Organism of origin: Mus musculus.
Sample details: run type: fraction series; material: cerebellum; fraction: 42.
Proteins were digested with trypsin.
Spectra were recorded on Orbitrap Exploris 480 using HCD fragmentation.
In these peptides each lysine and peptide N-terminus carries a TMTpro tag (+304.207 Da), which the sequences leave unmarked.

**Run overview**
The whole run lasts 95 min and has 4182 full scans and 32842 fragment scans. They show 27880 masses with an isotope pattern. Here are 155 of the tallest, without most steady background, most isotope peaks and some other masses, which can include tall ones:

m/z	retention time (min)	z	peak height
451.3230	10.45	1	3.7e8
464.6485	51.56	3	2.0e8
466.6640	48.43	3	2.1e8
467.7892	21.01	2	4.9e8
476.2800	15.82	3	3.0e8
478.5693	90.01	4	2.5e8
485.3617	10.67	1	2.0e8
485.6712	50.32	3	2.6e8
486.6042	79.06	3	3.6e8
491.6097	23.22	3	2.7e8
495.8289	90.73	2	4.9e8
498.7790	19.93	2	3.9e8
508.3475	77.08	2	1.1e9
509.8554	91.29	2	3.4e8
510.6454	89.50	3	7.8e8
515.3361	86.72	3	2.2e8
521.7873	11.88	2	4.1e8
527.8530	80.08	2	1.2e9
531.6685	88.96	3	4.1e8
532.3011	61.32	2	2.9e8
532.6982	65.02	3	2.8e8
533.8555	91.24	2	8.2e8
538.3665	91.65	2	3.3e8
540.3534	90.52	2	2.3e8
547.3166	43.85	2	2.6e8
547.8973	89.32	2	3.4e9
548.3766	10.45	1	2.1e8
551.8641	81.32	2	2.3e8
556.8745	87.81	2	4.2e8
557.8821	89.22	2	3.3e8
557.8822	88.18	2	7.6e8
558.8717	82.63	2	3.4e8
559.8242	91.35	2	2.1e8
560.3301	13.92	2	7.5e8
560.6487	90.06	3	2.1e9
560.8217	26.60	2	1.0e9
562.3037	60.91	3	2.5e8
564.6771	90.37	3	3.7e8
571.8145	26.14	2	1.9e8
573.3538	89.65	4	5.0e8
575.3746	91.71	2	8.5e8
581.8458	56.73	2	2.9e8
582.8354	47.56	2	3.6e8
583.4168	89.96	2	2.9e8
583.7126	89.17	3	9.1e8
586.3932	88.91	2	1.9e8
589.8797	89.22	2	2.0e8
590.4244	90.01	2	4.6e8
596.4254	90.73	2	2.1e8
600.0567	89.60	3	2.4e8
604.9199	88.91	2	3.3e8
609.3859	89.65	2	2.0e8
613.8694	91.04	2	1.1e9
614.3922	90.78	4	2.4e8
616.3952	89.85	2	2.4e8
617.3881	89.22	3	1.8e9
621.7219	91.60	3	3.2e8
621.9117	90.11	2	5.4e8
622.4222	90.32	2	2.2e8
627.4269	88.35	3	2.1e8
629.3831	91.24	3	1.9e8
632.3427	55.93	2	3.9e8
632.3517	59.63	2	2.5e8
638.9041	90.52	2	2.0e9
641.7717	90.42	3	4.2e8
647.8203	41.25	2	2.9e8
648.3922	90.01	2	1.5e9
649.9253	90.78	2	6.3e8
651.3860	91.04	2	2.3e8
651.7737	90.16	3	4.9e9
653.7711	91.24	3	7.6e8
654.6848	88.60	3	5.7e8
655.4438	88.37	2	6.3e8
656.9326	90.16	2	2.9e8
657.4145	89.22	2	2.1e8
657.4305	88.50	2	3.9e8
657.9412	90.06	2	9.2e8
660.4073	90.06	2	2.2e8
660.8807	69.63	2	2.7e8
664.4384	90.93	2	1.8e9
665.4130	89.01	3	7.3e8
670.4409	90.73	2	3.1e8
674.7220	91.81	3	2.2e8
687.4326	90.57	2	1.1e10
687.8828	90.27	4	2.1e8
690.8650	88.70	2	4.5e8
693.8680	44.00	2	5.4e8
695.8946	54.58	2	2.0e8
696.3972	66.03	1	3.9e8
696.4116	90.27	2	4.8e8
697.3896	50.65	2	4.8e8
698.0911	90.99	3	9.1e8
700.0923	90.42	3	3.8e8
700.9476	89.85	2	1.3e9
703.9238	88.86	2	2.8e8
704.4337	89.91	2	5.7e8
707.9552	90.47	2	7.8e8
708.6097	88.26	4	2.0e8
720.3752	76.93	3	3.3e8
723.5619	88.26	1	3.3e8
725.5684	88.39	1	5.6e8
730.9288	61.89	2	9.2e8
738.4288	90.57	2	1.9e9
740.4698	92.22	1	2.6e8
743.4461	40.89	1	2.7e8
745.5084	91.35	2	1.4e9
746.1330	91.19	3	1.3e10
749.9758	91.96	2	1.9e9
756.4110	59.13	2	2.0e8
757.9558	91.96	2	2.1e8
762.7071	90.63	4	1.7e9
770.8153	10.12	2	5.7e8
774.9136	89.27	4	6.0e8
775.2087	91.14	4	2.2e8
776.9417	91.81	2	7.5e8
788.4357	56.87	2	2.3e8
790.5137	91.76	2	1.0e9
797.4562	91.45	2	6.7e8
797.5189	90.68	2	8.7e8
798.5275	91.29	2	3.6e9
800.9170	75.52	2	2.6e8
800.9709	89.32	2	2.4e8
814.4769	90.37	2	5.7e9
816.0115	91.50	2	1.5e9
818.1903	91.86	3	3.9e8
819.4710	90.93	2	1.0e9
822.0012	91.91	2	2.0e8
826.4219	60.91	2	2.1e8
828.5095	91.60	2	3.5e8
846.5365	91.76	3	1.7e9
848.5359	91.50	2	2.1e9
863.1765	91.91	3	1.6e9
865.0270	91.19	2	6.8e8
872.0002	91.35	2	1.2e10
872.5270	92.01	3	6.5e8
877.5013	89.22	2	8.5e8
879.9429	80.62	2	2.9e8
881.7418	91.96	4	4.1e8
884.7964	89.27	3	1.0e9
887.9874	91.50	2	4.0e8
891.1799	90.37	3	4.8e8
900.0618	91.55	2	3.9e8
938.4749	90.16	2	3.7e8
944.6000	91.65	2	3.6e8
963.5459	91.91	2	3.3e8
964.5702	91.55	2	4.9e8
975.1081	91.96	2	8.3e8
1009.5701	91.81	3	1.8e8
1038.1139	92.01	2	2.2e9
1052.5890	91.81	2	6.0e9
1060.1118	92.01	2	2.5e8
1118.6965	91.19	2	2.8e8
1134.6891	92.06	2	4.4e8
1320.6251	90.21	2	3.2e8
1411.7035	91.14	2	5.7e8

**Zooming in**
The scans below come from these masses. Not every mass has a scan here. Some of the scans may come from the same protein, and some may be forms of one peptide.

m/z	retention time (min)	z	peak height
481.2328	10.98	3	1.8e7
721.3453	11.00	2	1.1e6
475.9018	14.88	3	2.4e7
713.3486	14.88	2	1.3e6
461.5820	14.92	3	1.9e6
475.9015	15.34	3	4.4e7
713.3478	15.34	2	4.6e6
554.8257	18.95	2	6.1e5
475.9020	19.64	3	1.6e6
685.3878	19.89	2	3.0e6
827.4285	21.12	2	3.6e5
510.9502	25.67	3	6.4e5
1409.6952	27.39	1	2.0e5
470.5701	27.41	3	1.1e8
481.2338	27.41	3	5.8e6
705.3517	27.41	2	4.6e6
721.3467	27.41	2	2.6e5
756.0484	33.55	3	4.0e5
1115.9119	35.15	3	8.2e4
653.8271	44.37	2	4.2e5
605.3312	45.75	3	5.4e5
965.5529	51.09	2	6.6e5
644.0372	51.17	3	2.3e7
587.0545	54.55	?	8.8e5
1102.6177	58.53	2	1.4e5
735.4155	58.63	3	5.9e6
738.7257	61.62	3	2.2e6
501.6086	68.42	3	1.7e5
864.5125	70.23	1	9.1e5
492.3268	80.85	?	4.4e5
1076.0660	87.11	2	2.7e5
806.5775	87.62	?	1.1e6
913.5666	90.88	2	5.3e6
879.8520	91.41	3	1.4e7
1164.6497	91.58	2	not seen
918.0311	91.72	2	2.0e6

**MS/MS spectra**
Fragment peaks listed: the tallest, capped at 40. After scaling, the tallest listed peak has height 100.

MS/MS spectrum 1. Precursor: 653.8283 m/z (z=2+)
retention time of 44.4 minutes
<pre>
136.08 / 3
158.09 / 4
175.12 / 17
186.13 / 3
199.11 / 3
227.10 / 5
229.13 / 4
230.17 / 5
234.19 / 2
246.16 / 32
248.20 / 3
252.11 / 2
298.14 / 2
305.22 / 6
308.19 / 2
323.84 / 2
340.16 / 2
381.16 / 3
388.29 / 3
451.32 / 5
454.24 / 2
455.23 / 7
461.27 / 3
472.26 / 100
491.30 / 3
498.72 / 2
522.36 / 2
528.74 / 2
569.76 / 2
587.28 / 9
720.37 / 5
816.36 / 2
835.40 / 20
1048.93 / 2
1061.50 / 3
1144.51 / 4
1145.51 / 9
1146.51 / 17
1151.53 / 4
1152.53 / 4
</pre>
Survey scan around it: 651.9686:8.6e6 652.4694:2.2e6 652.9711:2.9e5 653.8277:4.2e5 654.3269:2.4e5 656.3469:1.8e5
Peak annotations:
158.09 → y1-NH3
175.12 → y1
199.11 → int(PE-CO)
227.10 → int(PE)
229.13 → y2-NH3
246.16 → y2
298.14 → int(PEA)
305.22 → intact tag
454.24 → y4-H2O
455.23 → y4-NH3
472.26 → y4
491.30 → b1
587.28 → y5
720.37 → b3
816.36 → y7
835.40 → b4
1061.50 → b6
Candidate sequences: {"WNDDPEAR": "secure, 99%"}
From: ETS translocation variant 3 (Etv3, Q8R4Z4)

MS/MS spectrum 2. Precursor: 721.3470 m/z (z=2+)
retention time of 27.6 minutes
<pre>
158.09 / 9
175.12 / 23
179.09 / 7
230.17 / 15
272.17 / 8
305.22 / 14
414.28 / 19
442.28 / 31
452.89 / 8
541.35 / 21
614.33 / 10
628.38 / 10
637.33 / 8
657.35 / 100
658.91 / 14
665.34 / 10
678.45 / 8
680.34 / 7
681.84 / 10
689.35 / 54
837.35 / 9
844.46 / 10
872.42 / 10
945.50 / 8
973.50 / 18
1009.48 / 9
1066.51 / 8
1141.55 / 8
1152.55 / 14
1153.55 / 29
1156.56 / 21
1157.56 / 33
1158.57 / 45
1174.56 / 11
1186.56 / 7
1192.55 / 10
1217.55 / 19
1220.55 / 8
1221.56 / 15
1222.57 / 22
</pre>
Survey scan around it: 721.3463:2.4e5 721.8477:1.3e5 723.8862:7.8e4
Peak annotations:
158.09 → y1-NH3
175.12 → y1
305.22 → intact tag
414.28 → a1
442.28 → b1
541.35 → b2
628.38 → b3
689.35 → p-CH4SO(2+)
837.35 → y7-CH4SO
844.46 → b5
945.50 → a6
973.50 → b6
Candidate sequences: {"HVSSEEM(+15.99)M(+15.99)R": "secure, 99%"}
From: Transcription elongation factor A protein-like 5 (Tceal5, Q8CCT4) (or a close relative)

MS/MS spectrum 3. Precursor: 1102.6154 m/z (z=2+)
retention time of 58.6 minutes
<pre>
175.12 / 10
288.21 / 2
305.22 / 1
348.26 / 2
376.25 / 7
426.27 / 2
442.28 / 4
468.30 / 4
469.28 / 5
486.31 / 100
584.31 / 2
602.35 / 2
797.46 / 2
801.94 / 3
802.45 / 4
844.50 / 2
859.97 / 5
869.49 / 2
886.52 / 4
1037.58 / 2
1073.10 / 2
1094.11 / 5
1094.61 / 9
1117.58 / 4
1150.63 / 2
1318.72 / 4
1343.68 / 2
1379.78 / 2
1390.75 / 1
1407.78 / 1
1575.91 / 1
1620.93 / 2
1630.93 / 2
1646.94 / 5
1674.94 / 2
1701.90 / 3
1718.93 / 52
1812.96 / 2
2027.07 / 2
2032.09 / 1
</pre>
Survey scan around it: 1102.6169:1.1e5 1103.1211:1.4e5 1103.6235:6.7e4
Peak annotations:
175.12 → y1
288.21 → y2
305.22 → intact tag
348.26 → a1
376.25 → b1
468.30 → y4-H2O
469.28 → y4-NH3
486.31 → y4
584.31 → y5-NH3
602.35 → b3
797.46 → y7
801.94 → y15(2+)
802.45 → b13(2+)
859.97 → b14(2+)
869.49 → b5-NH3
886.52 → b5
1037.58 → b7-NH3
1094.11 → p-NH3(2+)
1094.61 → p-NH3(2+) iso1
1150.63 → y11
1318.72 → y13
1379.78 → a11
1390.75 → b11-NH3
1407.78 → b11
1701.90 → b14-NH3
1718.93 → b14
Candidate sequences: {"APEQRPAPNAAPVDPTLR": "secure, 99%"}
From: Parafibromin (Cdc73, Q8JZM7)

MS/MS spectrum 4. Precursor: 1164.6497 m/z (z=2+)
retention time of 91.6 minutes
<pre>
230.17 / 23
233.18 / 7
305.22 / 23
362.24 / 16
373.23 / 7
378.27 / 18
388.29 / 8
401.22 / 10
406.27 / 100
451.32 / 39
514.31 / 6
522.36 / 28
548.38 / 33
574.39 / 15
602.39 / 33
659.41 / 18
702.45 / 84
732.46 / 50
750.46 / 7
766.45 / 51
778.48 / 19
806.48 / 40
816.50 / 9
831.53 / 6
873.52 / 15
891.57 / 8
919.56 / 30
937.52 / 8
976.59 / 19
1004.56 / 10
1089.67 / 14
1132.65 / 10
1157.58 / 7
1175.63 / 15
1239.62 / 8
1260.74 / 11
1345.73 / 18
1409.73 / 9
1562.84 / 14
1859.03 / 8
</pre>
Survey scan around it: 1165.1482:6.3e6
Peak annotations:
305.22 → intact tag
378.27 → a1
401.22 → int(PVGF)
406.27 → b1
451.32 → y1
514.31 → int(PVGFI)
522.36 → y2
574.39 → a3
602.39 → b3
659.41 → b4
702.45 → y4-CH4SO
766.45 → y4
778.48 → a5
806.48 → b5
816.50 → y5-CH4SO
873.52 → y6-CH4SO
891.57 → a6
919.56 → b6
937.52 → y6
976.59 → b7
1004.56 → y7-CH4SO
1089.67 → b8
1132.65 → p-CH4SO(2+)
1175.63 → y9-CH4SO
1239.62 → y9
1260.74 → b10
1345.73 → y11-CH4SO
1409.73 → y11
1562.84 → b13
1859.03 → y16-CH4SO
Candidate sequences: {"TPVGFIGLGNMGNPM(+15.99)AK": "secure, 99%"}
From: 3-hydroxyisobutyrate dehydrogenase, mitochondrial (Hibadh, Q99L13)

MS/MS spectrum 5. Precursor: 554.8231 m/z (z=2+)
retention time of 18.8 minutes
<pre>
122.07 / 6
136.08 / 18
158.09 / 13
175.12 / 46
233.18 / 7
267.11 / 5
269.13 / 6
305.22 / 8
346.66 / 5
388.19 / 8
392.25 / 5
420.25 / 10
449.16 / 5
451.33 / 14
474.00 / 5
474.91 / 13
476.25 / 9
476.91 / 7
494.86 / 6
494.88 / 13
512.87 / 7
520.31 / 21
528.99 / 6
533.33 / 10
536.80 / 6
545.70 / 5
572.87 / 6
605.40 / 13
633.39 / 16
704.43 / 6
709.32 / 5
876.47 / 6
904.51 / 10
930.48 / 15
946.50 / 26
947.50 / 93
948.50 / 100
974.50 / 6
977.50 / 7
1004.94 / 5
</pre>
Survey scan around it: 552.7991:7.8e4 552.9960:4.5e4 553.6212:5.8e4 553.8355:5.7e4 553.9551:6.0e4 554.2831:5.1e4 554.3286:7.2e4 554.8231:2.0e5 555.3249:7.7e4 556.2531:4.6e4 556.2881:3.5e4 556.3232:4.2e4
Peak annotations:
158.09 → y1-NH3
175.12 → y1
305.22 → intact tag
388.19 → y3-NH3
392.25 → b1
476.25 → y4
520.31 → b2
605.40 → a3
633.39 → b3
704.43 → b4
Candidate sequences: {"SQIATER": "secure, 98%"}
From: Bromodomain and WD repeat-containing protein 1 (Brwd1, Q921C3)

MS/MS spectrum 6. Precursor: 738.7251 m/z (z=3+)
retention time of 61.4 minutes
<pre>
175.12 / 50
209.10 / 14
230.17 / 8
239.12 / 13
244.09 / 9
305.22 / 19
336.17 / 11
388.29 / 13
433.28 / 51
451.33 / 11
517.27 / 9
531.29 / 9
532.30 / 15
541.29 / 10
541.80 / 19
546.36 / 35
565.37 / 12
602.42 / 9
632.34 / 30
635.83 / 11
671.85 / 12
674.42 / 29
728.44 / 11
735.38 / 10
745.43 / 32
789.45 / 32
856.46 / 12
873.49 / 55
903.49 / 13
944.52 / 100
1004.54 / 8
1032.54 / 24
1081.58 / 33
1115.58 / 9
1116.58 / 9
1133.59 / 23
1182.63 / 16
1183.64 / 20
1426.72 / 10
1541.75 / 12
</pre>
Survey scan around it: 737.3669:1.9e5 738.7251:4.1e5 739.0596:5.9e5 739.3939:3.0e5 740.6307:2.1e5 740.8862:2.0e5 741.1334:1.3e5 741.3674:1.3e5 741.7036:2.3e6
Peak annotations:
175.12 → y1
209.10 → int(HA)
239.12 → int(TH)
244.09 → int(QD)
305.22 → intact tag
433.28 → b1
531.29 → y4
541.29 → y9(2+)
546.36 → b2
632.34 → y5
635.83 → b8(2+)
674.42 → b3
735.38 → b10(2+)
745.43 → y6
789.45 → b4
856.46 → y7-NH3
873.49 → y7
903.49 → b5
944.52 → y8
1004.54 → a6
1032.54 → b6
1081.58 → y9
1115.58 → b7-H2O
1116.58 → b7-H2O iso1
1133.59 → b7
1182.63 → y10
1183.64 → y10 iso1
Candidate sequences: {"QLQDNETHAQLTNLER": "secure, 99%"}
From: Intraflagellar transport protein 74 homolog (Ift74, Q8BKE9)

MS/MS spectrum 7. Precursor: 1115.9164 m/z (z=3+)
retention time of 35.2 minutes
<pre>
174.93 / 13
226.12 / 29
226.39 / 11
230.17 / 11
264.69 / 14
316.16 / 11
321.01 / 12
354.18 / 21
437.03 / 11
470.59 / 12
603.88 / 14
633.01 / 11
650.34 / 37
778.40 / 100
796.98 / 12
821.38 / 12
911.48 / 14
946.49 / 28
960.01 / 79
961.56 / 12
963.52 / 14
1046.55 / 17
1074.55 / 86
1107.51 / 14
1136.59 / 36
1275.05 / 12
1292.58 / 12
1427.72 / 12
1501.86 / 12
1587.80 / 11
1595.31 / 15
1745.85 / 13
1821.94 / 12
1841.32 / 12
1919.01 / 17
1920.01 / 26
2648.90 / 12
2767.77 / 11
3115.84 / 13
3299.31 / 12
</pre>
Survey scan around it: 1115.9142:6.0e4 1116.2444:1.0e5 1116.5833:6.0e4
Peak annotations:
226.12 → int(QP)
354.18 → int(QPQ)
650.34 → b3
778.40 → b4
821.38 → y8
911.48 → y15(2+)
946.49 → b6
960.01 → y16(2+)
1046.55 → a7
1074.55 → b7
1107.51 → y11
1136.59 → y19(2+)
1292.58 → y13
1427.72 → b10
1821.94 → y15
1919.01 → y16
1920.01 → y16 iso1
Candidate sequences: {"SEEQPAQPQQPPKGQSQASNGTGTER": "probable, 90%"}
From: GRAM domain-containing protein 4 (Gramd4, Q8CB44)

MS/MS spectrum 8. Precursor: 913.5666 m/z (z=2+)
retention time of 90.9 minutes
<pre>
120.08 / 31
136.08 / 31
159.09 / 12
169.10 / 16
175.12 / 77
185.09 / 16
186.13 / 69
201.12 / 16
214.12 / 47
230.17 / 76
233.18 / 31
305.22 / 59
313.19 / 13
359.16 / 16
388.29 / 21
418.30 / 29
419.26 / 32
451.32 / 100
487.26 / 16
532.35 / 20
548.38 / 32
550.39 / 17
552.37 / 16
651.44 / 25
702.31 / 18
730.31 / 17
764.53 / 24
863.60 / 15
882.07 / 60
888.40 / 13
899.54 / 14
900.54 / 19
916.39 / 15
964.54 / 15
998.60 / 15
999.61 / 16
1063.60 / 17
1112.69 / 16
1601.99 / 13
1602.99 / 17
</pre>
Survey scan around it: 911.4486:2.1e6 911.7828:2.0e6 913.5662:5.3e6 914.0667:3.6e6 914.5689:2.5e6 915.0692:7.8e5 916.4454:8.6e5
Peak annotations:
305.22 → intact tag
419.26 → b1
451.32 → y1
532.35 → b2
550.39 → y2
651.44 → y3
764.53 → y4
863.60 → y5
899.54 → b6-CH4SO
998.60 → b7-CH4SO
999.61 → b7-CH4SO iso1
Candidate sequences: {"NLM(+15.99)NAVVLTVK": "secure, 99%"}
From: Catenin alpha-2 (Ctnna2, Q61301)

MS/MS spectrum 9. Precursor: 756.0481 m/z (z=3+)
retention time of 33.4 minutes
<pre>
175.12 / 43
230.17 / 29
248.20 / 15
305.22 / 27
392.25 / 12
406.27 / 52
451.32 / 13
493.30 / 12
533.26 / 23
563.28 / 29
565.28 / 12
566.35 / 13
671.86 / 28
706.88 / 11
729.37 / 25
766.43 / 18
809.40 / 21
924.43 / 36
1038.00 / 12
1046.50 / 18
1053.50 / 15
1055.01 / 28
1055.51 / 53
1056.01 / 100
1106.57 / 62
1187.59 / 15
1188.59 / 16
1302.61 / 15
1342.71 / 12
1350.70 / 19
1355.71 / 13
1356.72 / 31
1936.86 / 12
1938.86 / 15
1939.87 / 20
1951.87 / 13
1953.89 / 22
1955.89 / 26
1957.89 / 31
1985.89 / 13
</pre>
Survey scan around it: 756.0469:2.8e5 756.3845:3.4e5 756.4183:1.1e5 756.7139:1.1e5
Peak annotations:
175.12 → y1
305.22 → intact tag
392.25 → b1
493.30 → b2
565.28 → y5
671.86 → y9(2+)
729.37 → y10(2+)
809.40 → b5
924.43 → b6
1038.00 → b14-NH3(2+)
1342.71 → y9
Candidate sequences: {"STSNDDSEEKTASMR": "probable, 90%"}
From: Biorientation of chromosomes in cell division protein 1-like 1 (Bod1l, E9Q6J5)

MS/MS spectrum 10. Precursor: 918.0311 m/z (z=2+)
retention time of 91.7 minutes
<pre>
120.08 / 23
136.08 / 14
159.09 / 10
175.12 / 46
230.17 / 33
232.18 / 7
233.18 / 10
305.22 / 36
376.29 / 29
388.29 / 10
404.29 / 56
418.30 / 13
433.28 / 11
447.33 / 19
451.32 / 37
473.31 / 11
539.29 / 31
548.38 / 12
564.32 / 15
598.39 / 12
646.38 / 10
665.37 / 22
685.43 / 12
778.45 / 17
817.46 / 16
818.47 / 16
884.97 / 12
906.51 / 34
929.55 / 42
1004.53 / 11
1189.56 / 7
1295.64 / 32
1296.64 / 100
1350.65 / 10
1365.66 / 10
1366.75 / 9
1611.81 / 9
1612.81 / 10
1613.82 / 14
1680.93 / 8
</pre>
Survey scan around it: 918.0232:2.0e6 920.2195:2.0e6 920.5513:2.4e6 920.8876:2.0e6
Peak annotations:
120.08 → imm(F)
305.22 → intact tag
433.28 → b2
451.32 → y1
564.32 → b3
598.39 → y2
665.37 → b4
685.43 → y3
778.45 → b5
906.51 → b6
929.55 → y5
Candidate sequences: {"GAMTLQPFSFK": "secure, 99%"}
From: Leucine-rich repeat LGI family member 2 (Lgi2, Q8K4Z0)

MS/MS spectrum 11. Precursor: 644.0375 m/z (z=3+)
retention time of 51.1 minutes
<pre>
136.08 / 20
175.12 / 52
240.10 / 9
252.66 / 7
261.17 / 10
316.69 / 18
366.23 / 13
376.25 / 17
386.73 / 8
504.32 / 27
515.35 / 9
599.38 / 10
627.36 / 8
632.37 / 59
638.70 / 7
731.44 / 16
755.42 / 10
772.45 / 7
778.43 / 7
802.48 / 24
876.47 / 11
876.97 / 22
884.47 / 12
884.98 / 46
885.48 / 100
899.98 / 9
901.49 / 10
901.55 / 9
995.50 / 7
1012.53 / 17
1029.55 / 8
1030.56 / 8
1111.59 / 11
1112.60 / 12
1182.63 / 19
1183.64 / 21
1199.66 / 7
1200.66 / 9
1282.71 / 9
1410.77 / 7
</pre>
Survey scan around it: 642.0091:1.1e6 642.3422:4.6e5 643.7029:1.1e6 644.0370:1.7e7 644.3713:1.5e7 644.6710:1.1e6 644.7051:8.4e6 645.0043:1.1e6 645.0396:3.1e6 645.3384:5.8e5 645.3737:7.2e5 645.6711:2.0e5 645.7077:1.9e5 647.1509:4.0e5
Peak annotations:
175.12 → y1
376.25 → b1
386.73 → y6(2+)
504.32 → b2
515.35 → y4
627.36 → y5-NH3
632.37 → b3
731.44 → b4
755.42 → y6-NH3
772.45 → y6
802.48 → b5
884.47 → y7-NH3
901.49 → y7
901.55 → b6
1012.53 → y8-NH3
1029.55 → y8
1030.56 → y8 iso1
1111.59 → y9-NH3
1112.60 → y9-NH3 iso1
1182.63 → y10-NH3
1183.64 → y10-NH3 iso1
1199.66 → y10
1200.66 → y10 iso1
Candidate sequences: {"AQQVAVQEQEIARR": "secure, 99%"}
From: Flotillin-1 (Flot1, O08917)

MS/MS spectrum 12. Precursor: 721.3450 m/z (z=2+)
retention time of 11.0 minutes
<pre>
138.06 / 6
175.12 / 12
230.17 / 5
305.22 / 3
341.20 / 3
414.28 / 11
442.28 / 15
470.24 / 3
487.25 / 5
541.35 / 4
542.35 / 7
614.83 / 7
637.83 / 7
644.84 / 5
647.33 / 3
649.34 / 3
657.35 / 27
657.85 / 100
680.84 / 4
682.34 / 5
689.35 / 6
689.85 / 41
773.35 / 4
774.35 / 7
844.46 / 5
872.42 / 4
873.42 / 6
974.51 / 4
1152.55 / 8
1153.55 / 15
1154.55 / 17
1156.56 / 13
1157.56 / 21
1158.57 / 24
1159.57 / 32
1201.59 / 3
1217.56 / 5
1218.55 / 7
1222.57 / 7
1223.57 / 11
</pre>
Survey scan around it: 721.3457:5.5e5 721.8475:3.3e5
Same precursor as scan 2, but 17 min earlier. Shared peaks include scan 2's b1, b2, b5 and y1.
Peak annotations:
175.12 → y1
305.22 → intact tag
414.28 → a1
442.28 → b1
487.25 → b6(2+)
541.35 → b2
689.35 → p-CH4SO(2+)
844.46 → b5
Candidate sequences: {"HVSSEEM(+15.99)M(+15.99)R": "probable, 90%"}
From: Transcription elongation factor A protein-like 5 (Tceal5, Q8CCT4) (or a close relative)

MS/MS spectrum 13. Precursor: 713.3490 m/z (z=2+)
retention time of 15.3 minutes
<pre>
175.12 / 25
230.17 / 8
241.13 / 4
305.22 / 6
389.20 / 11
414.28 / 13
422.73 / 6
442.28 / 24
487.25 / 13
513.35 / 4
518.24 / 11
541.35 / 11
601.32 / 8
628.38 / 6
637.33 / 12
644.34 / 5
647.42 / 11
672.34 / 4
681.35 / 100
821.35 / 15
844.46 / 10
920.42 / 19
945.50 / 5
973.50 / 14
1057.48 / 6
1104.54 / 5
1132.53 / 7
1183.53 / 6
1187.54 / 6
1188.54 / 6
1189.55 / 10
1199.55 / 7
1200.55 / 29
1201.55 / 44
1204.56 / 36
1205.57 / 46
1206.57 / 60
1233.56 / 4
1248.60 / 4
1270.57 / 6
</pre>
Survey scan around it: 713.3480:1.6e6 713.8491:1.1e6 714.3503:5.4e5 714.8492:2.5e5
Relative to scan 12, the neutral mass is about 15.99 Da lighter. Recurring here: scan 12's b1, b2, b5, b6(2+) and y1.
Peak annotations:
175.12 → y1
305.22 → intact tag
389.20 → y3-CH4SO
414.28 → a1
422.73 → b5(2+)
442.28 → b1
487.25 → b6(2+)
513.35 → a2
518.24 → y4-CH4SO
541.35 → b2
628.38 → b3
681.35 → p-CH4SO(2+)
821.35 → y7-CH4SO
844.46 → b5
920.42 → y8-CH4SO
945.50 → a6
973.50 → b6
1104.54 → b7
1233.56 → b8-H2O
Candidate sequences: {"HVSSEEMM(+15.99)R": "probable, 90%", "HVSSEEM(+15.99)MR": "outside chance, 5%"}
Localization is not certain.
From: Transcription elongation factor A protein-like 5 (Tceal5, Q8CCT4) (or a close relative)

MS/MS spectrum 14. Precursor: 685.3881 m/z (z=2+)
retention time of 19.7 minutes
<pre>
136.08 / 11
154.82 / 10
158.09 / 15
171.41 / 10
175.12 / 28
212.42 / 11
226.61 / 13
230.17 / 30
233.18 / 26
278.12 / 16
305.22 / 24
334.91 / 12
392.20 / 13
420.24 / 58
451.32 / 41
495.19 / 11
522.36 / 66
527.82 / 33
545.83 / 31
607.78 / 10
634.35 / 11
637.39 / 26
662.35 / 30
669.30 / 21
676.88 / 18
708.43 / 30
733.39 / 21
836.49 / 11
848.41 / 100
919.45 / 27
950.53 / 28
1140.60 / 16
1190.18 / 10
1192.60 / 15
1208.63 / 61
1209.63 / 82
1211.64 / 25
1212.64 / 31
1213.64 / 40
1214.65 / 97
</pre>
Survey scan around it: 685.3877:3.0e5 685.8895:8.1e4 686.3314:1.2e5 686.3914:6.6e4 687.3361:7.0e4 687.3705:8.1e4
Peak annotations:
305.22 → intact tag
420.24 → b1
451.32 → y1
522.36 → y2
634.35 → a3
637.39 → y3
662.35 → b3
676.88 → p-NH3(2+)
708.43 → y4
733.39 → b4
836.49 → y5
848.41 → b5
919.45 → b6
950.53 → y6
Candidate sequences: {"DNQADAK": "secure, 99%"}
From: BTB/POZ domain-containing protein KCTD8 (Kctd8, Q50H33)

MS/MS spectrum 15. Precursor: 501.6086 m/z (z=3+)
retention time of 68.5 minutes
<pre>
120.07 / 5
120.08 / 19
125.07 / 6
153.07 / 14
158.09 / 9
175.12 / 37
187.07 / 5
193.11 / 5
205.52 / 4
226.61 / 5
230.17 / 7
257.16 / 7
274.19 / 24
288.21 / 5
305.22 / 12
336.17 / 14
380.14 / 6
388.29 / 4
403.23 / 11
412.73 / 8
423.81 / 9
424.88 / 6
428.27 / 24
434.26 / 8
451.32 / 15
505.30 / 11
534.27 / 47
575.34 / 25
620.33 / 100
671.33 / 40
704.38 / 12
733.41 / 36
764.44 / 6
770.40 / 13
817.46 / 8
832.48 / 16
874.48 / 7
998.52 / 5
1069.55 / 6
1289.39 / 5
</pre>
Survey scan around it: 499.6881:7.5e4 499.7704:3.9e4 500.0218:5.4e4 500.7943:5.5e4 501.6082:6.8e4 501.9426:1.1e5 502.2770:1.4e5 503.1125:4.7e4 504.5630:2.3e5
Peak annotations:
158.09 → y1-NH3
175.12 → y1
187.07 → int(AD)
257.16 → y2-NH3
274.19 → y2
305.22 → intact tag
336.17 → y5(2+)
403.23 → y3
434.26 → b1
505.30 → b2
534.27 → y4
620.33 → b3
671.33 → y5
733.41 → b4
770.40 → y6
832.48 → b5
998.52 → y8
1069.55 → y9
Candidate sequences: {"EADLVHMEVR": "secure, 99%"}
From: VPS10 domain-containing receptor SorCS3 (Sorcs3, Q8VI51)

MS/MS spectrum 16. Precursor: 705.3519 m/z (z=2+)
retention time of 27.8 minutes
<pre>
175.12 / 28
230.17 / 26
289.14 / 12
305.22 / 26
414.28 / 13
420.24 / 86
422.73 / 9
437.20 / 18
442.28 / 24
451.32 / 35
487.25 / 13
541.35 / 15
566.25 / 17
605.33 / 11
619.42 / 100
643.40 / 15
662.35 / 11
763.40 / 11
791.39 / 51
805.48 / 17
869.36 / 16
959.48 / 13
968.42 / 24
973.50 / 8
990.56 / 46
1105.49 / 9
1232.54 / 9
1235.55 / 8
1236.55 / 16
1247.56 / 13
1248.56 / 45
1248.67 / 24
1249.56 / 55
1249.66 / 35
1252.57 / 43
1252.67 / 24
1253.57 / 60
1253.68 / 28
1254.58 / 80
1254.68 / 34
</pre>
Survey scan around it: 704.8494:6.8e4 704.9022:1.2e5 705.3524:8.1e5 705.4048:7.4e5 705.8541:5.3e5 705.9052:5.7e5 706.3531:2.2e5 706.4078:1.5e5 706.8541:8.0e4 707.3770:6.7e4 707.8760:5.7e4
Against scan 13, the neutral mass is about 15.99 Da lighter. The peaks in common include scan 13's b1, b2, b5(2+), b6, b6(2+) and y1.
Peak annotations:
175.12 → y1
289.14 → y2-NH3
305.22 → intact tag
414.28 → a1
422.73 → b5(2+)
437.20 → y3
442.28 → b1
487.25 → b6(2+)
541.35 → b2
566.25 → y4
869.36 → y7
968.42 → y8
973.50 → b6
Candidate sequences: {"HVSSEEMMR": "secure, 99%"}
From: Transcription elongation factor A protein-like 5 (Tceal5, Q8CCT4) (or a close relative)

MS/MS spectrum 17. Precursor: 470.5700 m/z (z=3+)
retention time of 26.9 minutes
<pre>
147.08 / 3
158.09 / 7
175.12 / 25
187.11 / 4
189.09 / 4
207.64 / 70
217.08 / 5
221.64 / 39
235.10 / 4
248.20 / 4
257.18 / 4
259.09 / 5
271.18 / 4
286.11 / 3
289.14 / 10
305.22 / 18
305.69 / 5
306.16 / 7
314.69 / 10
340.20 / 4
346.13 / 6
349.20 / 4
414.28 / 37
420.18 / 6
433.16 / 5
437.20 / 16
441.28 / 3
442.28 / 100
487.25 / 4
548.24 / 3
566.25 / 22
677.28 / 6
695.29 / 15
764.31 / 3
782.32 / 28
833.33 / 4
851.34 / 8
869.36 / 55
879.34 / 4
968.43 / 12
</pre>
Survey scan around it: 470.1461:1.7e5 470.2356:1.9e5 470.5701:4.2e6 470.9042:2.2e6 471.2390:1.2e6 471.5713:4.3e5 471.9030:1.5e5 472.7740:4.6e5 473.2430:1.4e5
The same neutral mass as scan 16, at another charge. Recurring here: that scan's b1, b6(2+), y1, y3, y4, y7 and y8.
Peak annotations:
158.09 → y1-NH3
175.12 → y1
187.11 → int(VS)
189.09 → int(SE-CO)
217.08 → int(SE)
221.64 → b1(2+)
259.09 → int(EE)
271.18 → b2(2+)
289.14 → y2-NH3
305.22 → intact tag
305.69 → b3-H2O(2+)
306.16 → y2
314.69 → b3(2+)
346.13 → int(SEE)
349.20 → b4-H2O(2+)
414.28 → a1
420.18 → y3-NH3
433.16 → int(SSEE)
437.20 → y3
442.28 → b1
487.25 → b6(2+)
548.24 → y4-H2O
566.25 → y4
677.28 → y5-H2O
695.29 → y5
764.31 → y6-H2O
782.32 → y6
851.34 → y7-H2O
869.36 → y7
968.43 → y8
Candidate sequences: {"HVSSEEMMR": "secure, 99%"}
From: Transcription elongation factor A protein-like 5 (Tceal5, Q8CCT4) (or a close relative)

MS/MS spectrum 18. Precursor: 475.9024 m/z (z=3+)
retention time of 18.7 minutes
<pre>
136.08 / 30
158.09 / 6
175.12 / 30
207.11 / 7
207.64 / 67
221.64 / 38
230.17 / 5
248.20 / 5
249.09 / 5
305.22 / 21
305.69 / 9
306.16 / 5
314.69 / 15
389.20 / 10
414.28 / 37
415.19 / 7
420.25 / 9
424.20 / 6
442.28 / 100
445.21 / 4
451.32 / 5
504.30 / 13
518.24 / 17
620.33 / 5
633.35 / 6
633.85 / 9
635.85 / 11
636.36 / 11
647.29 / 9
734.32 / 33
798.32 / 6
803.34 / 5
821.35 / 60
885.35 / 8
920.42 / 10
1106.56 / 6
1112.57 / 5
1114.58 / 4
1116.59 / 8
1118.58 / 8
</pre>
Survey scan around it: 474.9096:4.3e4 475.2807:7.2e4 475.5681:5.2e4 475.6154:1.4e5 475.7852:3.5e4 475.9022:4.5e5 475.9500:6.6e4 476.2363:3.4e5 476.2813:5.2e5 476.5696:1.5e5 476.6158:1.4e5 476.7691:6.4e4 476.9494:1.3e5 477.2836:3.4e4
Relative to scan 16, this peptide measures about 16.00 Da heavier. Recurring here: that scan's b1 and y1. Shifted by that mass: that scan's y7 to 885.35.
Peak annotations:
158.09 → y1-NH3
175.12 → y1
221.64 → b1(2+)
305.22 → intact tag
305.69 → b3-H2O(2+)
306.16 → y2
314.69 → b3(2+)
389.20 → y3-CH4SO
414.28 → a1
442.28 → b1
518.24 → y4-CH4SO
647.29 → y5-CH4SO
734.32 → y6-CH4SO
798.32 → y6
821.35 → y7-CH4SO
885.35 → y7
920.42 → y8-CH4SO
Candidate sequences: {"HVSSEEM(+15.99)MR": "probable, 95%", "HVSSEEMM(+15.99)R": "outside chance, 5%"}
Localization is not certain.
From: Transcription elongation factor A protein-like 5 (Tceal5, Q8CCT4) (or a close relative)

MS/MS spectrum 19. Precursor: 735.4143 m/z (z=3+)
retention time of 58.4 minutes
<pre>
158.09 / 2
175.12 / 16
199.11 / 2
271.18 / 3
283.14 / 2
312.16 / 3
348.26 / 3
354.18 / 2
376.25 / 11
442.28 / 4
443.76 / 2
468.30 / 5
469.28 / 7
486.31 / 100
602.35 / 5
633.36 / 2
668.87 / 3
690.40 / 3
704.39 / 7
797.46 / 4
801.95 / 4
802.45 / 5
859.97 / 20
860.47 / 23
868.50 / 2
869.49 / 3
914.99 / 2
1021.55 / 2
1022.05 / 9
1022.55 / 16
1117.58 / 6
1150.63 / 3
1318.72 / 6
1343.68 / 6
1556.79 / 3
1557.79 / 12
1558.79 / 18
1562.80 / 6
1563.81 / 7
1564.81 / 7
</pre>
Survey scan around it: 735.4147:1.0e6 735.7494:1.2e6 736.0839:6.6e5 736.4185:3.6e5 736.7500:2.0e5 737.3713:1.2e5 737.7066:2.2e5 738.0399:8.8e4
Same neutral mass as scan 3, in a different charge state and at about the same time. The peaks in common include that scan's b13(2+), b14(2+), y1, y4, y7, y11, y13 and y15(2+).
Peak annotations:
158.09 → y1-NH3
175.12 → y1
199.11 → int(PT)
271.18 → y2-NH3
283.14 → int(APN)
312.16 → int(PVD)
348.26 → a1
354.18 → int(APNA)
376.25 → b1
443.76 → b5(2+)
468.30 → y4-H2O
469.28 → y4-NH3
486.31 → y4
602.35 → b3
633.36 → b9(2+)
668.87 → b10(2+)
704.39 → b11(2+)
797.46 → y7
801.95 → y15(2+)
802.45 → b13(2+)
859.97 → b14(2+)
860.47 → b14(2+) iso1
868.50 → y8
869.49 → b5-NH3
914.99 → y17(2+)
1150.63 → y11
1318.72 → y13
Candidate sequences: {"APEQRPAPNAAPVDPTLR": "secure, 99%"}
From: Parafibromin (Cdc73, Q8JZM7)

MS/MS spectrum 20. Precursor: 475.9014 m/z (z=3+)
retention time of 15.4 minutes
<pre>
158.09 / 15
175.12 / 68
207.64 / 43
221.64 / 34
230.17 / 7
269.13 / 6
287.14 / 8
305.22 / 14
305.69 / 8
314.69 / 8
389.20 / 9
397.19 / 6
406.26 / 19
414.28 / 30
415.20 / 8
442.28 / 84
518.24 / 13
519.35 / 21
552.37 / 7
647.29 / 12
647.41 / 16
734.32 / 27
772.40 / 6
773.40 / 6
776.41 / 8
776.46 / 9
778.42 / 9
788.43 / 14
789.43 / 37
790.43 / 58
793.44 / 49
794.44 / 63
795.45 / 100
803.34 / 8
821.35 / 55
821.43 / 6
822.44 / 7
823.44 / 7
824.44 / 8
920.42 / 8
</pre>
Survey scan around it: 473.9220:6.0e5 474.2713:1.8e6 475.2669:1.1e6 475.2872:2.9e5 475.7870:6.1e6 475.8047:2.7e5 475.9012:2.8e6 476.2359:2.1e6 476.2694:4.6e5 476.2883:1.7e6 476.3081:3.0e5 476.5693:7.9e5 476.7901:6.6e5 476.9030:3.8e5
The same precursor as scan 18, but 3 min earlier. Shared peaks include that scan's b1, b1(2+), b3(2+) and y1.
Peak annotations:
158.09 → y1-NH3
175.12 → y1
221.64 → b1(2+)
305.22 → intact tag
305.69 → b3-H2O(2+)
314.69 → b3(2+)
389.20 → y3-CH4SO
414.28 → a1
442.28 → b1
518.24 → y4-CH4SO
647.29 → y5-CH4SO
734.32 → y6-CH4SO
Candidate sequences: {"HVSSEEM(+15.99)MR": "favoured, 65%", "HVSSEEMM(+15.99)R": "outside chance, 25%"}
Localization is not certain.
From: Transcription elongation factor A protein-like 5 (Tceal5, Q8CCT4) (or a close relative)

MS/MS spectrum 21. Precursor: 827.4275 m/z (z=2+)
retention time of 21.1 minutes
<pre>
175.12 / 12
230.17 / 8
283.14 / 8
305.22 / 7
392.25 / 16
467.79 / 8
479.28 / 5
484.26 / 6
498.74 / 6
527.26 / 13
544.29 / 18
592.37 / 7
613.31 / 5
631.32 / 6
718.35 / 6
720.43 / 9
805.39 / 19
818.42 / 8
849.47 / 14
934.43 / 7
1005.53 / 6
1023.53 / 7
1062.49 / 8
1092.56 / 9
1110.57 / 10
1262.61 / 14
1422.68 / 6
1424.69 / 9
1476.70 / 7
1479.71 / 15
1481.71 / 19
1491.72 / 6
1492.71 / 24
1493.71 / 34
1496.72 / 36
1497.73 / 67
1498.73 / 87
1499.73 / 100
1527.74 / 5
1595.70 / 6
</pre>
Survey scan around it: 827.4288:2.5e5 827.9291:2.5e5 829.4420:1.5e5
Peak annotations:
175.12 → y1
283.14 → int(PGQ)
305.22 → intact tag
392.25 → b1
479.28 → b2
527.26 → y5-NH3
544.29 → y5
592.37 → b3
613.31 → y6-H2O
631.32 → y6
718.35 → y7
720.43 → b4
805.39 → y8
818.42 → p-H2O(2+)
849.47 → b5
934.43 → y9
1005.53 → b7-H2O
1023.53 → b7
1062.49 → y10
1092.56 → b8-H2O
1110.57 → b8
1262.61 → y12
Candidate sequences: {"SSLQESSSPGQSR": "secure, 99%"}
From: TATA element modulatory factor (Tmf1, B9EKI3)

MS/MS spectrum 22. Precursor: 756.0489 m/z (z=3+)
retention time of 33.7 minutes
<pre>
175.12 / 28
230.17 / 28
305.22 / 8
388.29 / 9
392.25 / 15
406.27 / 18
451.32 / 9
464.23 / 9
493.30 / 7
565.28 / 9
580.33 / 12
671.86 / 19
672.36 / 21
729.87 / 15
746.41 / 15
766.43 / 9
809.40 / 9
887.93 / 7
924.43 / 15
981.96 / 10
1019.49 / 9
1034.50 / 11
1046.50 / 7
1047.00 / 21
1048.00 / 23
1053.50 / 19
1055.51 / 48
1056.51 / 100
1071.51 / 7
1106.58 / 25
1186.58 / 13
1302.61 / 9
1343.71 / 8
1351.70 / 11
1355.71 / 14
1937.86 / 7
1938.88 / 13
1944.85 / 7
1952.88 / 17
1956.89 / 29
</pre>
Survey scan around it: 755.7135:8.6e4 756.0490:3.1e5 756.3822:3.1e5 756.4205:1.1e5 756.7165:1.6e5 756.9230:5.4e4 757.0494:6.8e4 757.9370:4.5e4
The same precursor as scan 9 and at about the same time. The peaks in common include scan 9's b1, b2, b5, b6, y1, y5 and y9(2+).
Peak annotations:
175.12 → y1
305.22 → intact tag
392.25 → b1
464.23 → y4
493.30 → b2
565.28 → y5
580.33 → b3
671.86 → y9(2+)
672.36 → y9(2+) iso1
809.40 → b5
924.43 → b6
Candidate sequences: {"STSNDDSEEKTASMR": "secure, 99%"}
From: Biorientation of chromosomes in cell division protein 1-like 1 (Bod1l, E9Q6J5)

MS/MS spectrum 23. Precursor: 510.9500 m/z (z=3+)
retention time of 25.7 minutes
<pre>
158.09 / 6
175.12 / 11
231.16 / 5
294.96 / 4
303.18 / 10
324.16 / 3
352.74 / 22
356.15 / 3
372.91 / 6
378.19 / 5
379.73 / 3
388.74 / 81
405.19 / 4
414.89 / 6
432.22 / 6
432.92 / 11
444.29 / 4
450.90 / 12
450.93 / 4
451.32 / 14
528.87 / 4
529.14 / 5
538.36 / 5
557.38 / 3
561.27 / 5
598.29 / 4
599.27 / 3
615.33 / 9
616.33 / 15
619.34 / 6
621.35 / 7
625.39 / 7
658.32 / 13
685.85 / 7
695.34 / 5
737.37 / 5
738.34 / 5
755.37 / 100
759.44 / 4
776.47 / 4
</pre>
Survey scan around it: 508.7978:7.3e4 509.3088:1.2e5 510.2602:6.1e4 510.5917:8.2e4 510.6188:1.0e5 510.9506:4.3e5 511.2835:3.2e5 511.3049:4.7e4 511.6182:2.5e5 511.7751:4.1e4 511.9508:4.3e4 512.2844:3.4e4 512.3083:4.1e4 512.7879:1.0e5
Peak annotations:
158.09 → y1-NH3
175.12 → y1
231.16 → b1(2+)
303.18 → y3
324.16 → int(PPE)
356.15 → int(PEE)
378.19 → y7(2+)
379.73 → b4-H2O(2+)
388.74 → b4(2+)
432.22 → y4
557.38 → b2-NH3
561.27 → y5
658.32 → y6
737.37 → y7-H2O
738.34 → y7-NH3
755.37 → y7
759.44 → b4-NH3
776.47 → b4
Candidate sequences: {"RLSDPPEEAGR": "secure, 99%"}
From: COX assembly mitochondrial protein 2 homolog (Cmc2, Q8K199)

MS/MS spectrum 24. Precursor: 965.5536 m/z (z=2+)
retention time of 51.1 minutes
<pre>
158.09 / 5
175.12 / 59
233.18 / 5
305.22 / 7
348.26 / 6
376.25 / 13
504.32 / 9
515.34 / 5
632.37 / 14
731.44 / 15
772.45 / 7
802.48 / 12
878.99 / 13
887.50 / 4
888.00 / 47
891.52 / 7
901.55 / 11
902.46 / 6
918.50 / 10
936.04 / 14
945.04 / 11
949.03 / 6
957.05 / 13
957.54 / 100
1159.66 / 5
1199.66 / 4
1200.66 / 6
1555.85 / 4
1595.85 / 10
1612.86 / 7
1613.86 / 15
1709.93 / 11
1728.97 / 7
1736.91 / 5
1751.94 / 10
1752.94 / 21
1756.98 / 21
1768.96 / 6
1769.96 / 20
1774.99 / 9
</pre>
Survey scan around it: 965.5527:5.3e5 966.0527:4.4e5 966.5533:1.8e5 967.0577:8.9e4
Same neutral mass as scan 11, in a different charge state and at about the same time. Recurring here: that scan's b3, b4, b5, b6, y1, y4, y6 and y10.
Peak annotations:
158.09 → y1-NH3
175.12 → y1
305.22 → intact tag
348.26 → a1
376.25 → b1
504.32 → b2
515.34 → y4
632.37 → b3
731.44 → b4
772.45 → y6
802.48 → b5
901.55 → b6
957.05 → p-NH3(2+)
1199.66 → y10
Candidate sequences: {"AQQVAVQEQEIARR": "secure, 99%"}
From: Flotillin-1 (Flot1, O08917)

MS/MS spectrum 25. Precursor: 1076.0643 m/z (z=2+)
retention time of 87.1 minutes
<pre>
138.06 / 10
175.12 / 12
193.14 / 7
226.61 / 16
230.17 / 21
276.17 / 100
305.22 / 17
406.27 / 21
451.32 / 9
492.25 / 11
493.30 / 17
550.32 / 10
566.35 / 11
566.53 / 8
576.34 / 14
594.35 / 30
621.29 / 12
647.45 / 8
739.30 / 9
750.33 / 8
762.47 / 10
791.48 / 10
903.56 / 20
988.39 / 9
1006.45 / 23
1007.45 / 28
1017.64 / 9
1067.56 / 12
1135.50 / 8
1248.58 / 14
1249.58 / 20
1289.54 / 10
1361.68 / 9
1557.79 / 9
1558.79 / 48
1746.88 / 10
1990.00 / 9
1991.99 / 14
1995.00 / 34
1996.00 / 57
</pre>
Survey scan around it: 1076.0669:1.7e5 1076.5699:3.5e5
Peak annotations:
175.12 → y1
276.17 → y2
305.22 → intact tag
406.27 → b1
492.25 → y4
493.30 → b2
566.35 → a3
576.34 → b3-H2O
594.35 → b3
621.29 → y5
750.33 → y6
903.56 → b6
1006.45 → y9
1007.45 → y9 iso1
1067.56 → p-NH3(2+)
1135.50 → y10
1248.58 → y11
1249.58 → y11 iso1
1361.68 → y12
1557.79 → y14
Candidate sequences: {"TSTPVILEGAQEETDTR": "secure, 99%"}
From: Biorientation of chromosomes in cell division protein 1-like 1 (Bod1l, E9Q6J5)

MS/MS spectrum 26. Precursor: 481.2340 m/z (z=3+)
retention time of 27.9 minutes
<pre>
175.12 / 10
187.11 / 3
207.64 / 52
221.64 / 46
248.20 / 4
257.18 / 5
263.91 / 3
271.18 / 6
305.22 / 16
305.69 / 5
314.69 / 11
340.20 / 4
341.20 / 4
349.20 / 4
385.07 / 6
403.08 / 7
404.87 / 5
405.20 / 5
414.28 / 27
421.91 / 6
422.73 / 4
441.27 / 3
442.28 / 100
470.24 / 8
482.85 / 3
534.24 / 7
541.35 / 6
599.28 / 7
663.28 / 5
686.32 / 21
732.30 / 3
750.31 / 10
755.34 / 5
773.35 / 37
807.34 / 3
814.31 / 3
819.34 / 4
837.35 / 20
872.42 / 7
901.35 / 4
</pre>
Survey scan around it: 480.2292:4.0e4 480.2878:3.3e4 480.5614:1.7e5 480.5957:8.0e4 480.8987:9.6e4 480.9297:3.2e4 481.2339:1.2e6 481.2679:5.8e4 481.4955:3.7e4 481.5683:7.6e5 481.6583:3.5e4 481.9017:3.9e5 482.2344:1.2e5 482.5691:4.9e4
Same neutral mass as scan 2, in a different charge state and at about the same time. The peaks in common include scan 2's b1, b2 and y1.
Peak annotations:
175.12 → y1
187.11 → int(VS)
221.64 → b1(2+)
271.18 → b2(2+)
305.22 → intact tag
305.69 → b3-H2O(2+)
314.69 → b3(2+)
349.20 → b4-H2O(2+)
405.20 → y3-CH4SO
414.28 → a1
422.73 → b5(2+)
442.28 → b1
534.24 → y4-CH4SO
541.35 → b2
663.28 → y5-CH4SO
750.31 → y6-CH4SO
814.31 → y6
837.35 → y7-CH4SO
901.35 → y7
Candidate sequences: {"HVSSEEM(+15.99)M(+15.99)R": "secure, 99%"}
From: Transcription elongation factor A protein-like 5 (Tceal5, Q8CCT4) (or a close relative)

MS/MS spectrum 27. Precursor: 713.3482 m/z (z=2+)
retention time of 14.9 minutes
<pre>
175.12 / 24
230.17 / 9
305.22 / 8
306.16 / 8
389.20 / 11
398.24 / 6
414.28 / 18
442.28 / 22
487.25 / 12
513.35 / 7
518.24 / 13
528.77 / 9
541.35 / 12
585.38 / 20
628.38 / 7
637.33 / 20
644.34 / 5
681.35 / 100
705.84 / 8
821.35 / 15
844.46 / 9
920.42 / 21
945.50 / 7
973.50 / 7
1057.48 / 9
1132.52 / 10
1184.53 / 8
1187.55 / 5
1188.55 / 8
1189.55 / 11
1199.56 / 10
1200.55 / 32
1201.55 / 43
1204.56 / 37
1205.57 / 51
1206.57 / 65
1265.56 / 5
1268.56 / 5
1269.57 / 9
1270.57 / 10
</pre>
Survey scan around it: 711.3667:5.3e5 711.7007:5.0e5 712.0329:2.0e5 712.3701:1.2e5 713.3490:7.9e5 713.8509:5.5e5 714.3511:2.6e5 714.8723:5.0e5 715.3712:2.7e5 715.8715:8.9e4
The same precursor as scan 13 and at about the same time. A modification may sit on another residue here, which would move the fragments between the two sites. Shared peaks include that scan's b1, b2, b3, b5, b6, b6(2+) and y1.
Peak annotations:
175.12 → y1
305.22 → intact tag
306.16 → y2
389.20 → y3-CH4SO
414.28 → a1
442.28 → b1
487.25 → b6(2+)
513.35 → a2
518.24 → y4-CH4SO
541.35 → b2
628.38 → b3
681.35 → p-CH4SO(2+)
821.35 → y7-CH4SO
844.46 → b5
920.42 → y8-CH4SO
945.50 → a6
973.50 → b6
Candidate sequences: {"HVSSEEM(+15.99)MR": "probable, 90%", "HVSSEEMM(+15.99)R": "outside chance, 5%"}
Localization is not certain.
From: Transcription elongation factor A protein-like 5 (Tceal5, Q8CCT4) (or a close relative)

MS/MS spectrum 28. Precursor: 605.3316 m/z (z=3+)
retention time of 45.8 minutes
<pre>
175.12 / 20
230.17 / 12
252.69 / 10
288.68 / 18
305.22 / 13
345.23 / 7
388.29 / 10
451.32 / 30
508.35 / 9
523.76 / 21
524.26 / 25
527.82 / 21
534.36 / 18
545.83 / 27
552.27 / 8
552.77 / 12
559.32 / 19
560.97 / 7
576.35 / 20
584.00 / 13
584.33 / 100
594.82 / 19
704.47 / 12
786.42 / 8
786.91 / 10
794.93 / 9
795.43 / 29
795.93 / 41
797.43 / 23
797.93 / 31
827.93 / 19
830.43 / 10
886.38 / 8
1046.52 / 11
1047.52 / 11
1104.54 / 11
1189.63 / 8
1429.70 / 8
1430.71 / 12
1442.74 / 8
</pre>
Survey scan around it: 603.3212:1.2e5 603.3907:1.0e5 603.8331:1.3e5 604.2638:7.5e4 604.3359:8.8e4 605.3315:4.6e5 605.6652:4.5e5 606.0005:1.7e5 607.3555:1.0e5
Peak annotations:
288.68 → b2(2+)
305.22 → intact tag
451.32 → y1
523.76 → b6(2+)
524.26 → b6(2+) iso1
534.36 → y2-CH4SO
552.27 → b7(2+)
559.32 → b2-NH3
576.35 → b2
584.00 → p-CH4SO(3+)
704.47 → y4-CH4SO
1046.52 → b6
1047.52 → b6 iso1
Candidate sequences: {"RDPEEDGLM(+15.99)K": "probable, 90%"}
From: Cohesin subunit SA-2 (Stag2, O35638)

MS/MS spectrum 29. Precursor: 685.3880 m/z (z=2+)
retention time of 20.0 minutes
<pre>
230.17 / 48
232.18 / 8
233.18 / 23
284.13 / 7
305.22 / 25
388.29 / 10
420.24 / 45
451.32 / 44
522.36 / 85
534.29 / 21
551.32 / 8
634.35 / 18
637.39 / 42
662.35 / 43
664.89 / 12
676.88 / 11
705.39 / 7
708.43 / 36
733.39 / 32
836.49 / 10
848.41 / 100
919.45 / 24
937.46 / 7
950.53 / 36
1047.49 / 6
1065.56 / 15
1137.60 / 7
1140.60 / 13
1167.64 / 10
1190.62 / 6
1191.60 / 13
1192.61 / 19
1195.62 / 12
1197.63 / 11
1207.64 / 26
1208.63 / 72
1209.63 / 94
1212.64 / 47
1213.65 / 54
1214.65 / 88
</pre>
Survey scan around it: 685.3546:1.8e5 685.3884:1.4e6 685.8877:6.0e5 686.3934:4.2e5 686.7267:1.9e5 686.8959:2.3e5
The same precursor as scan 14 and at about the same time. The peaks in common include that scan's b5, b6, y1, y2, y3, y4, y5 and y6.
Peak annotations:
305.22 → intact tag
420.24 → b1
451.32 → y1
522.36 → y2
534.29 → b2
634.35 → a3
637.39 → y3
662.35 → b3
676.88 → p-NH3(2+)
705.39 → a4
708.43 → y4
733.39 → b4
836.49 → y5
848.41 → b5
919.45 → b6
950.53 → y6
Candidate sequences: {"DNQADAK": "secure, 99%"}
From: BTB/POZ domain-containing protein KCTD8 (Kctd8, Q50H33)

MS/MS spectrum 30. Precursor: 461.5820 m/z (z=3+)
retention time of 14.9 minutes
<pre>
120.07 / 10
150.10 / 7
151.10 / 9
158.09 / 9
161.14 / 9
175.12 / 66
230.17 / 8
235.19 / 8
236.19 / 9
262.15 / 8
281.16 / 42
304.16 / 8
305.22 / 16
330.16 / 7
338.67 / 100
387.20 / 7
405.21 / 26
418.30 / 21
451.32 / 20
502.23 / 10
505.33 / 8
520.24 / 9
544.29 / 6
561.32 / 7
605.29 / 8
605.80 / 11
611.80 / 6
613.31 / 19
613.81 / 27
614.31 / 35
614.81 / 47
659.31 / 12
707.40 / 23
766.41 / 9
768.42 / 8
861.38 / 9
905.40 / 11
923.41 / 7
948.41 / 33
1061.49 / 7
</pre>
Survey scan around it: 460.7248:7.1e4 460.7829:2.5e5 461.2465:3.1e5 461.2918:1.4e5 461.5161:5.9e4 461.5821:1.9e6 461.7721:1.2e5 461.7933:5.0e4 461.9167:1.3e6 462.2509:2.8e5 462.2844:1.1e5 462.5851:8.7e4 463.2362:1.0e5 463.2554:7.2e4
Peak annotations:
158.09 → y1-NH3
175.12 → y1
281.16 → y4(2+)
304.16 → y2
305.22 → intact tag
330.16 → y5-NH3(2+)
338.67 → y5(2+)
387.20 → y3-H2O
405.21 → y3
418.30 → b1
502.23 → int(DRTE)
505.33 → b2
544.29 → y4-NH3
561.32 → y4
659.31 → y5-NH3
707.40 → b4
861.38 → y7-NH3
948.41 → y8-NH3
Candidate sequences: {"LSSDDRTER": "secure, 99%"}
From: Biorientation of chromosomes in cell division protein 1-like 1 (Bod1l, E9Q6J5)

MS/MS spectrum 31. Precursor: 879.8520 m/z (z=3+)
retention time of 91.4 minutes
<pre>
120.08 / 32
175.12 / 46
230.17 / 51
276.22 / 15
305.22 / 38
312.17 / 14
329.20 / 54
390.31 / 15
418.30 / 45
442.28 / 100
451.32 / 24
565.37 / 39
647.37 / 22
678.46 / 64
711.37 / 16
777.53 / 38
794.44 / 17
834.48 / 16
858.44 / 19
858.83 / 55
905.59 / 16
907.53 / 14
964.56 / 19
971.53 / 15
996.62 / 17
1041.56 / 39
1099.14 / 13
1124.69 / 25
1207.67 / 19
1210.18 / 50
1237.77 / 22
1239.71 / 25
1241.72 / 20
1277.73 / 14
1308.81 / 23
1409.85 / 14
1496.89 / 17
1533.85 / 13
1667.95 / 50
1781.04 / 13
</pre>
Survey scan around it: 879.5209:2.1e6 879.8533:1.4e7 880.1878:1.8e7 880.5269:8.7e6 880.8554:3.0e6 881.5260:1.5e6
Peak annotations:
120.08 → imm(F)
175.12 → y1
305.22 → intact tag
312.17 → y3-NH3
329.20 → y3
390.31 → a1
418.30 → b1
442.28 → y4
565.37 → b2
678.46 → b3
777.53 → b4
905.59 → b5
Candidate sequences: {"LFLVQTVQQASKEDIPGR": "probable, 90%"}
From: Latexin (Lxn, P70202)

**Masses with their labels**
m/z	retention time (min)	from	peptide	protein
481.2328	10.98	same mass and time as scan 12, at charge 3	HVSSEEM(+15.99)M(+15.99)R	Tceal5 (or a close relative)
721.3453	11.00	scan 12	HVSSEEM(+15.99)M(+15.99)R	Tceal5 (or a close relative)
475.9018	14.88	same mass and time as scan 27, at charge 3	HVSSEEM(+15.99)MR (site uncertain)	Tceal5 (or a close relative)
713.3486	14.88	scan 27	HVSSEEM(+15.99)MR (site uncertain)	Tceal5 (or a close relative)
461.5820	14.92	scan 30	LSSDDRTER	Bod1l
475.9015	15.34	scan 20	HVSSEEM(+15.99)MR (site uncertain)	Tceal5 (or a close relative)
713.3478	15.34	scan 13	HVSSEEMM(+15.99)R (site uncertain)	Tceal5 (or a close relative)
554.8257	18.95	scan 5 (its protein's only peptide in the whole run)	SQIATER	Brwd1 (rests on one peptide)
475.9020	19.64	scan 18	HVSSEEM(+15.99)MR (site uncertain)	Tceal5 (or a close relative)
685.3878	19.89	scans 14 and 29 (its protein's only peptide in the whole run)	DNQADAK	Kctd8 (rests on one peptide)
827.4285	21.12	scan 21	SSLQESSSPGQSR	Tmf1
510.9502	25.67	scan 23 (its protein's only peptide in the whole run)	RLSDPPEEAGR	Cmc2 (rests on one peptide)
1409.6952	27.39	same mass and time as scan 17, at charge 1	HVSSEEMMR	Tceal5 (or a close relative)
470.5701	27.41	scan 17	HVSSEEMMR	Tceal5 (or a close relative)
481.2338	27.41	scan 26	HVSSEEM(+15.99)M(+15.99)R	Tceal5 (or a close relative)
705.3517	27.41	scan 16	HVSSEEMMR	Tceal5 (or a close relative)
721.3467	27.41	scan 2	HVSSEEM(+15.99)M(+15.99)R	Tceal5 (or a close relative)
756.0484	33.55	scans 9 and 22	STSNDDSEEKTASMR	Bod1l
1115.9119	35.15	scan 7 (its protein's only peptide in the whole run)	SEEQPAQPQQPPKGQSQASNGTGTER	Gramd4 (rests on one peptide)
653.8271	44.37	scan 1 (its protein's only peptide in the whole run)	WNDDPEAR	Etv3 (rests on one peptide)
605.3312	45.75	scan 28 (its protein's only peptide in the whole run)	RDPEEDGLM(+15.99)K	Stag2 (rests on one peptide)
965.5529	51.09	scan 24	AQQVAVQEQEIARR	Flot1
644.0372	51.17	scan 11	AQQVAVQEQEIARR	Flot1
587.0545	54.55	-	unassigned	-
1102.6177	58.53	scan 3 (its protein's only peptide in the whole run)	APEQRPAPNAAPVDPTLR	Cdc73 (rests on one peptide)
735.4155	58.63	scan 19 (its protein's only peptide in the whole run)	APEQRPAPNAAPVDPTLR	Cdc73 (rests on one peptide)
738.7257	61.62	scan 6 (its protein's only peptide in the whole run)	QLQDNETHAQLTNLER	Ift74 (rests on one peptide)
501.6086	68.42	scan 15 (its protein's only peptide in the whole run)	EADLVHMEVR	Sorcs3 (rests on one peptide)
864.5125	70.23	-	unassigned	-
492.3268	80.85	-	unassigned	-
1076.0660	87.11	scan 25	TSTPVILEGAQEETDTR	Bod1l
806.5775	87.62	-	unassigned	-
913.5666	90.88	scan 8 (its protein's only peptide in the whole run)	NLM(+15.99)NAVVLTVK	Ctnna2 (rests on one peptide)
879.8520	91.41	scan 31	LFLVQTVQQASKEDIPGR	Lxn
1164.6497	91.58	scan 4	TPVGFIGLGNMGNPM(+15.99)AK	Hibadh
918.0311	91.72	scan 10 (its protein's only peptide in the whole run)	GAMTLQPFSFK	Lgi2 (rests on one peptide)

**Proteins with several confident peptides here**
- Scans 9, 22, 25 and 30: 3 peptides of Biorientation of chromosomes in cell division protein 1-like 1 (Bod1l, E9Q6J5). These scans cover residues 655-671, 776-784 and 2865-2879 of its 3032 residues.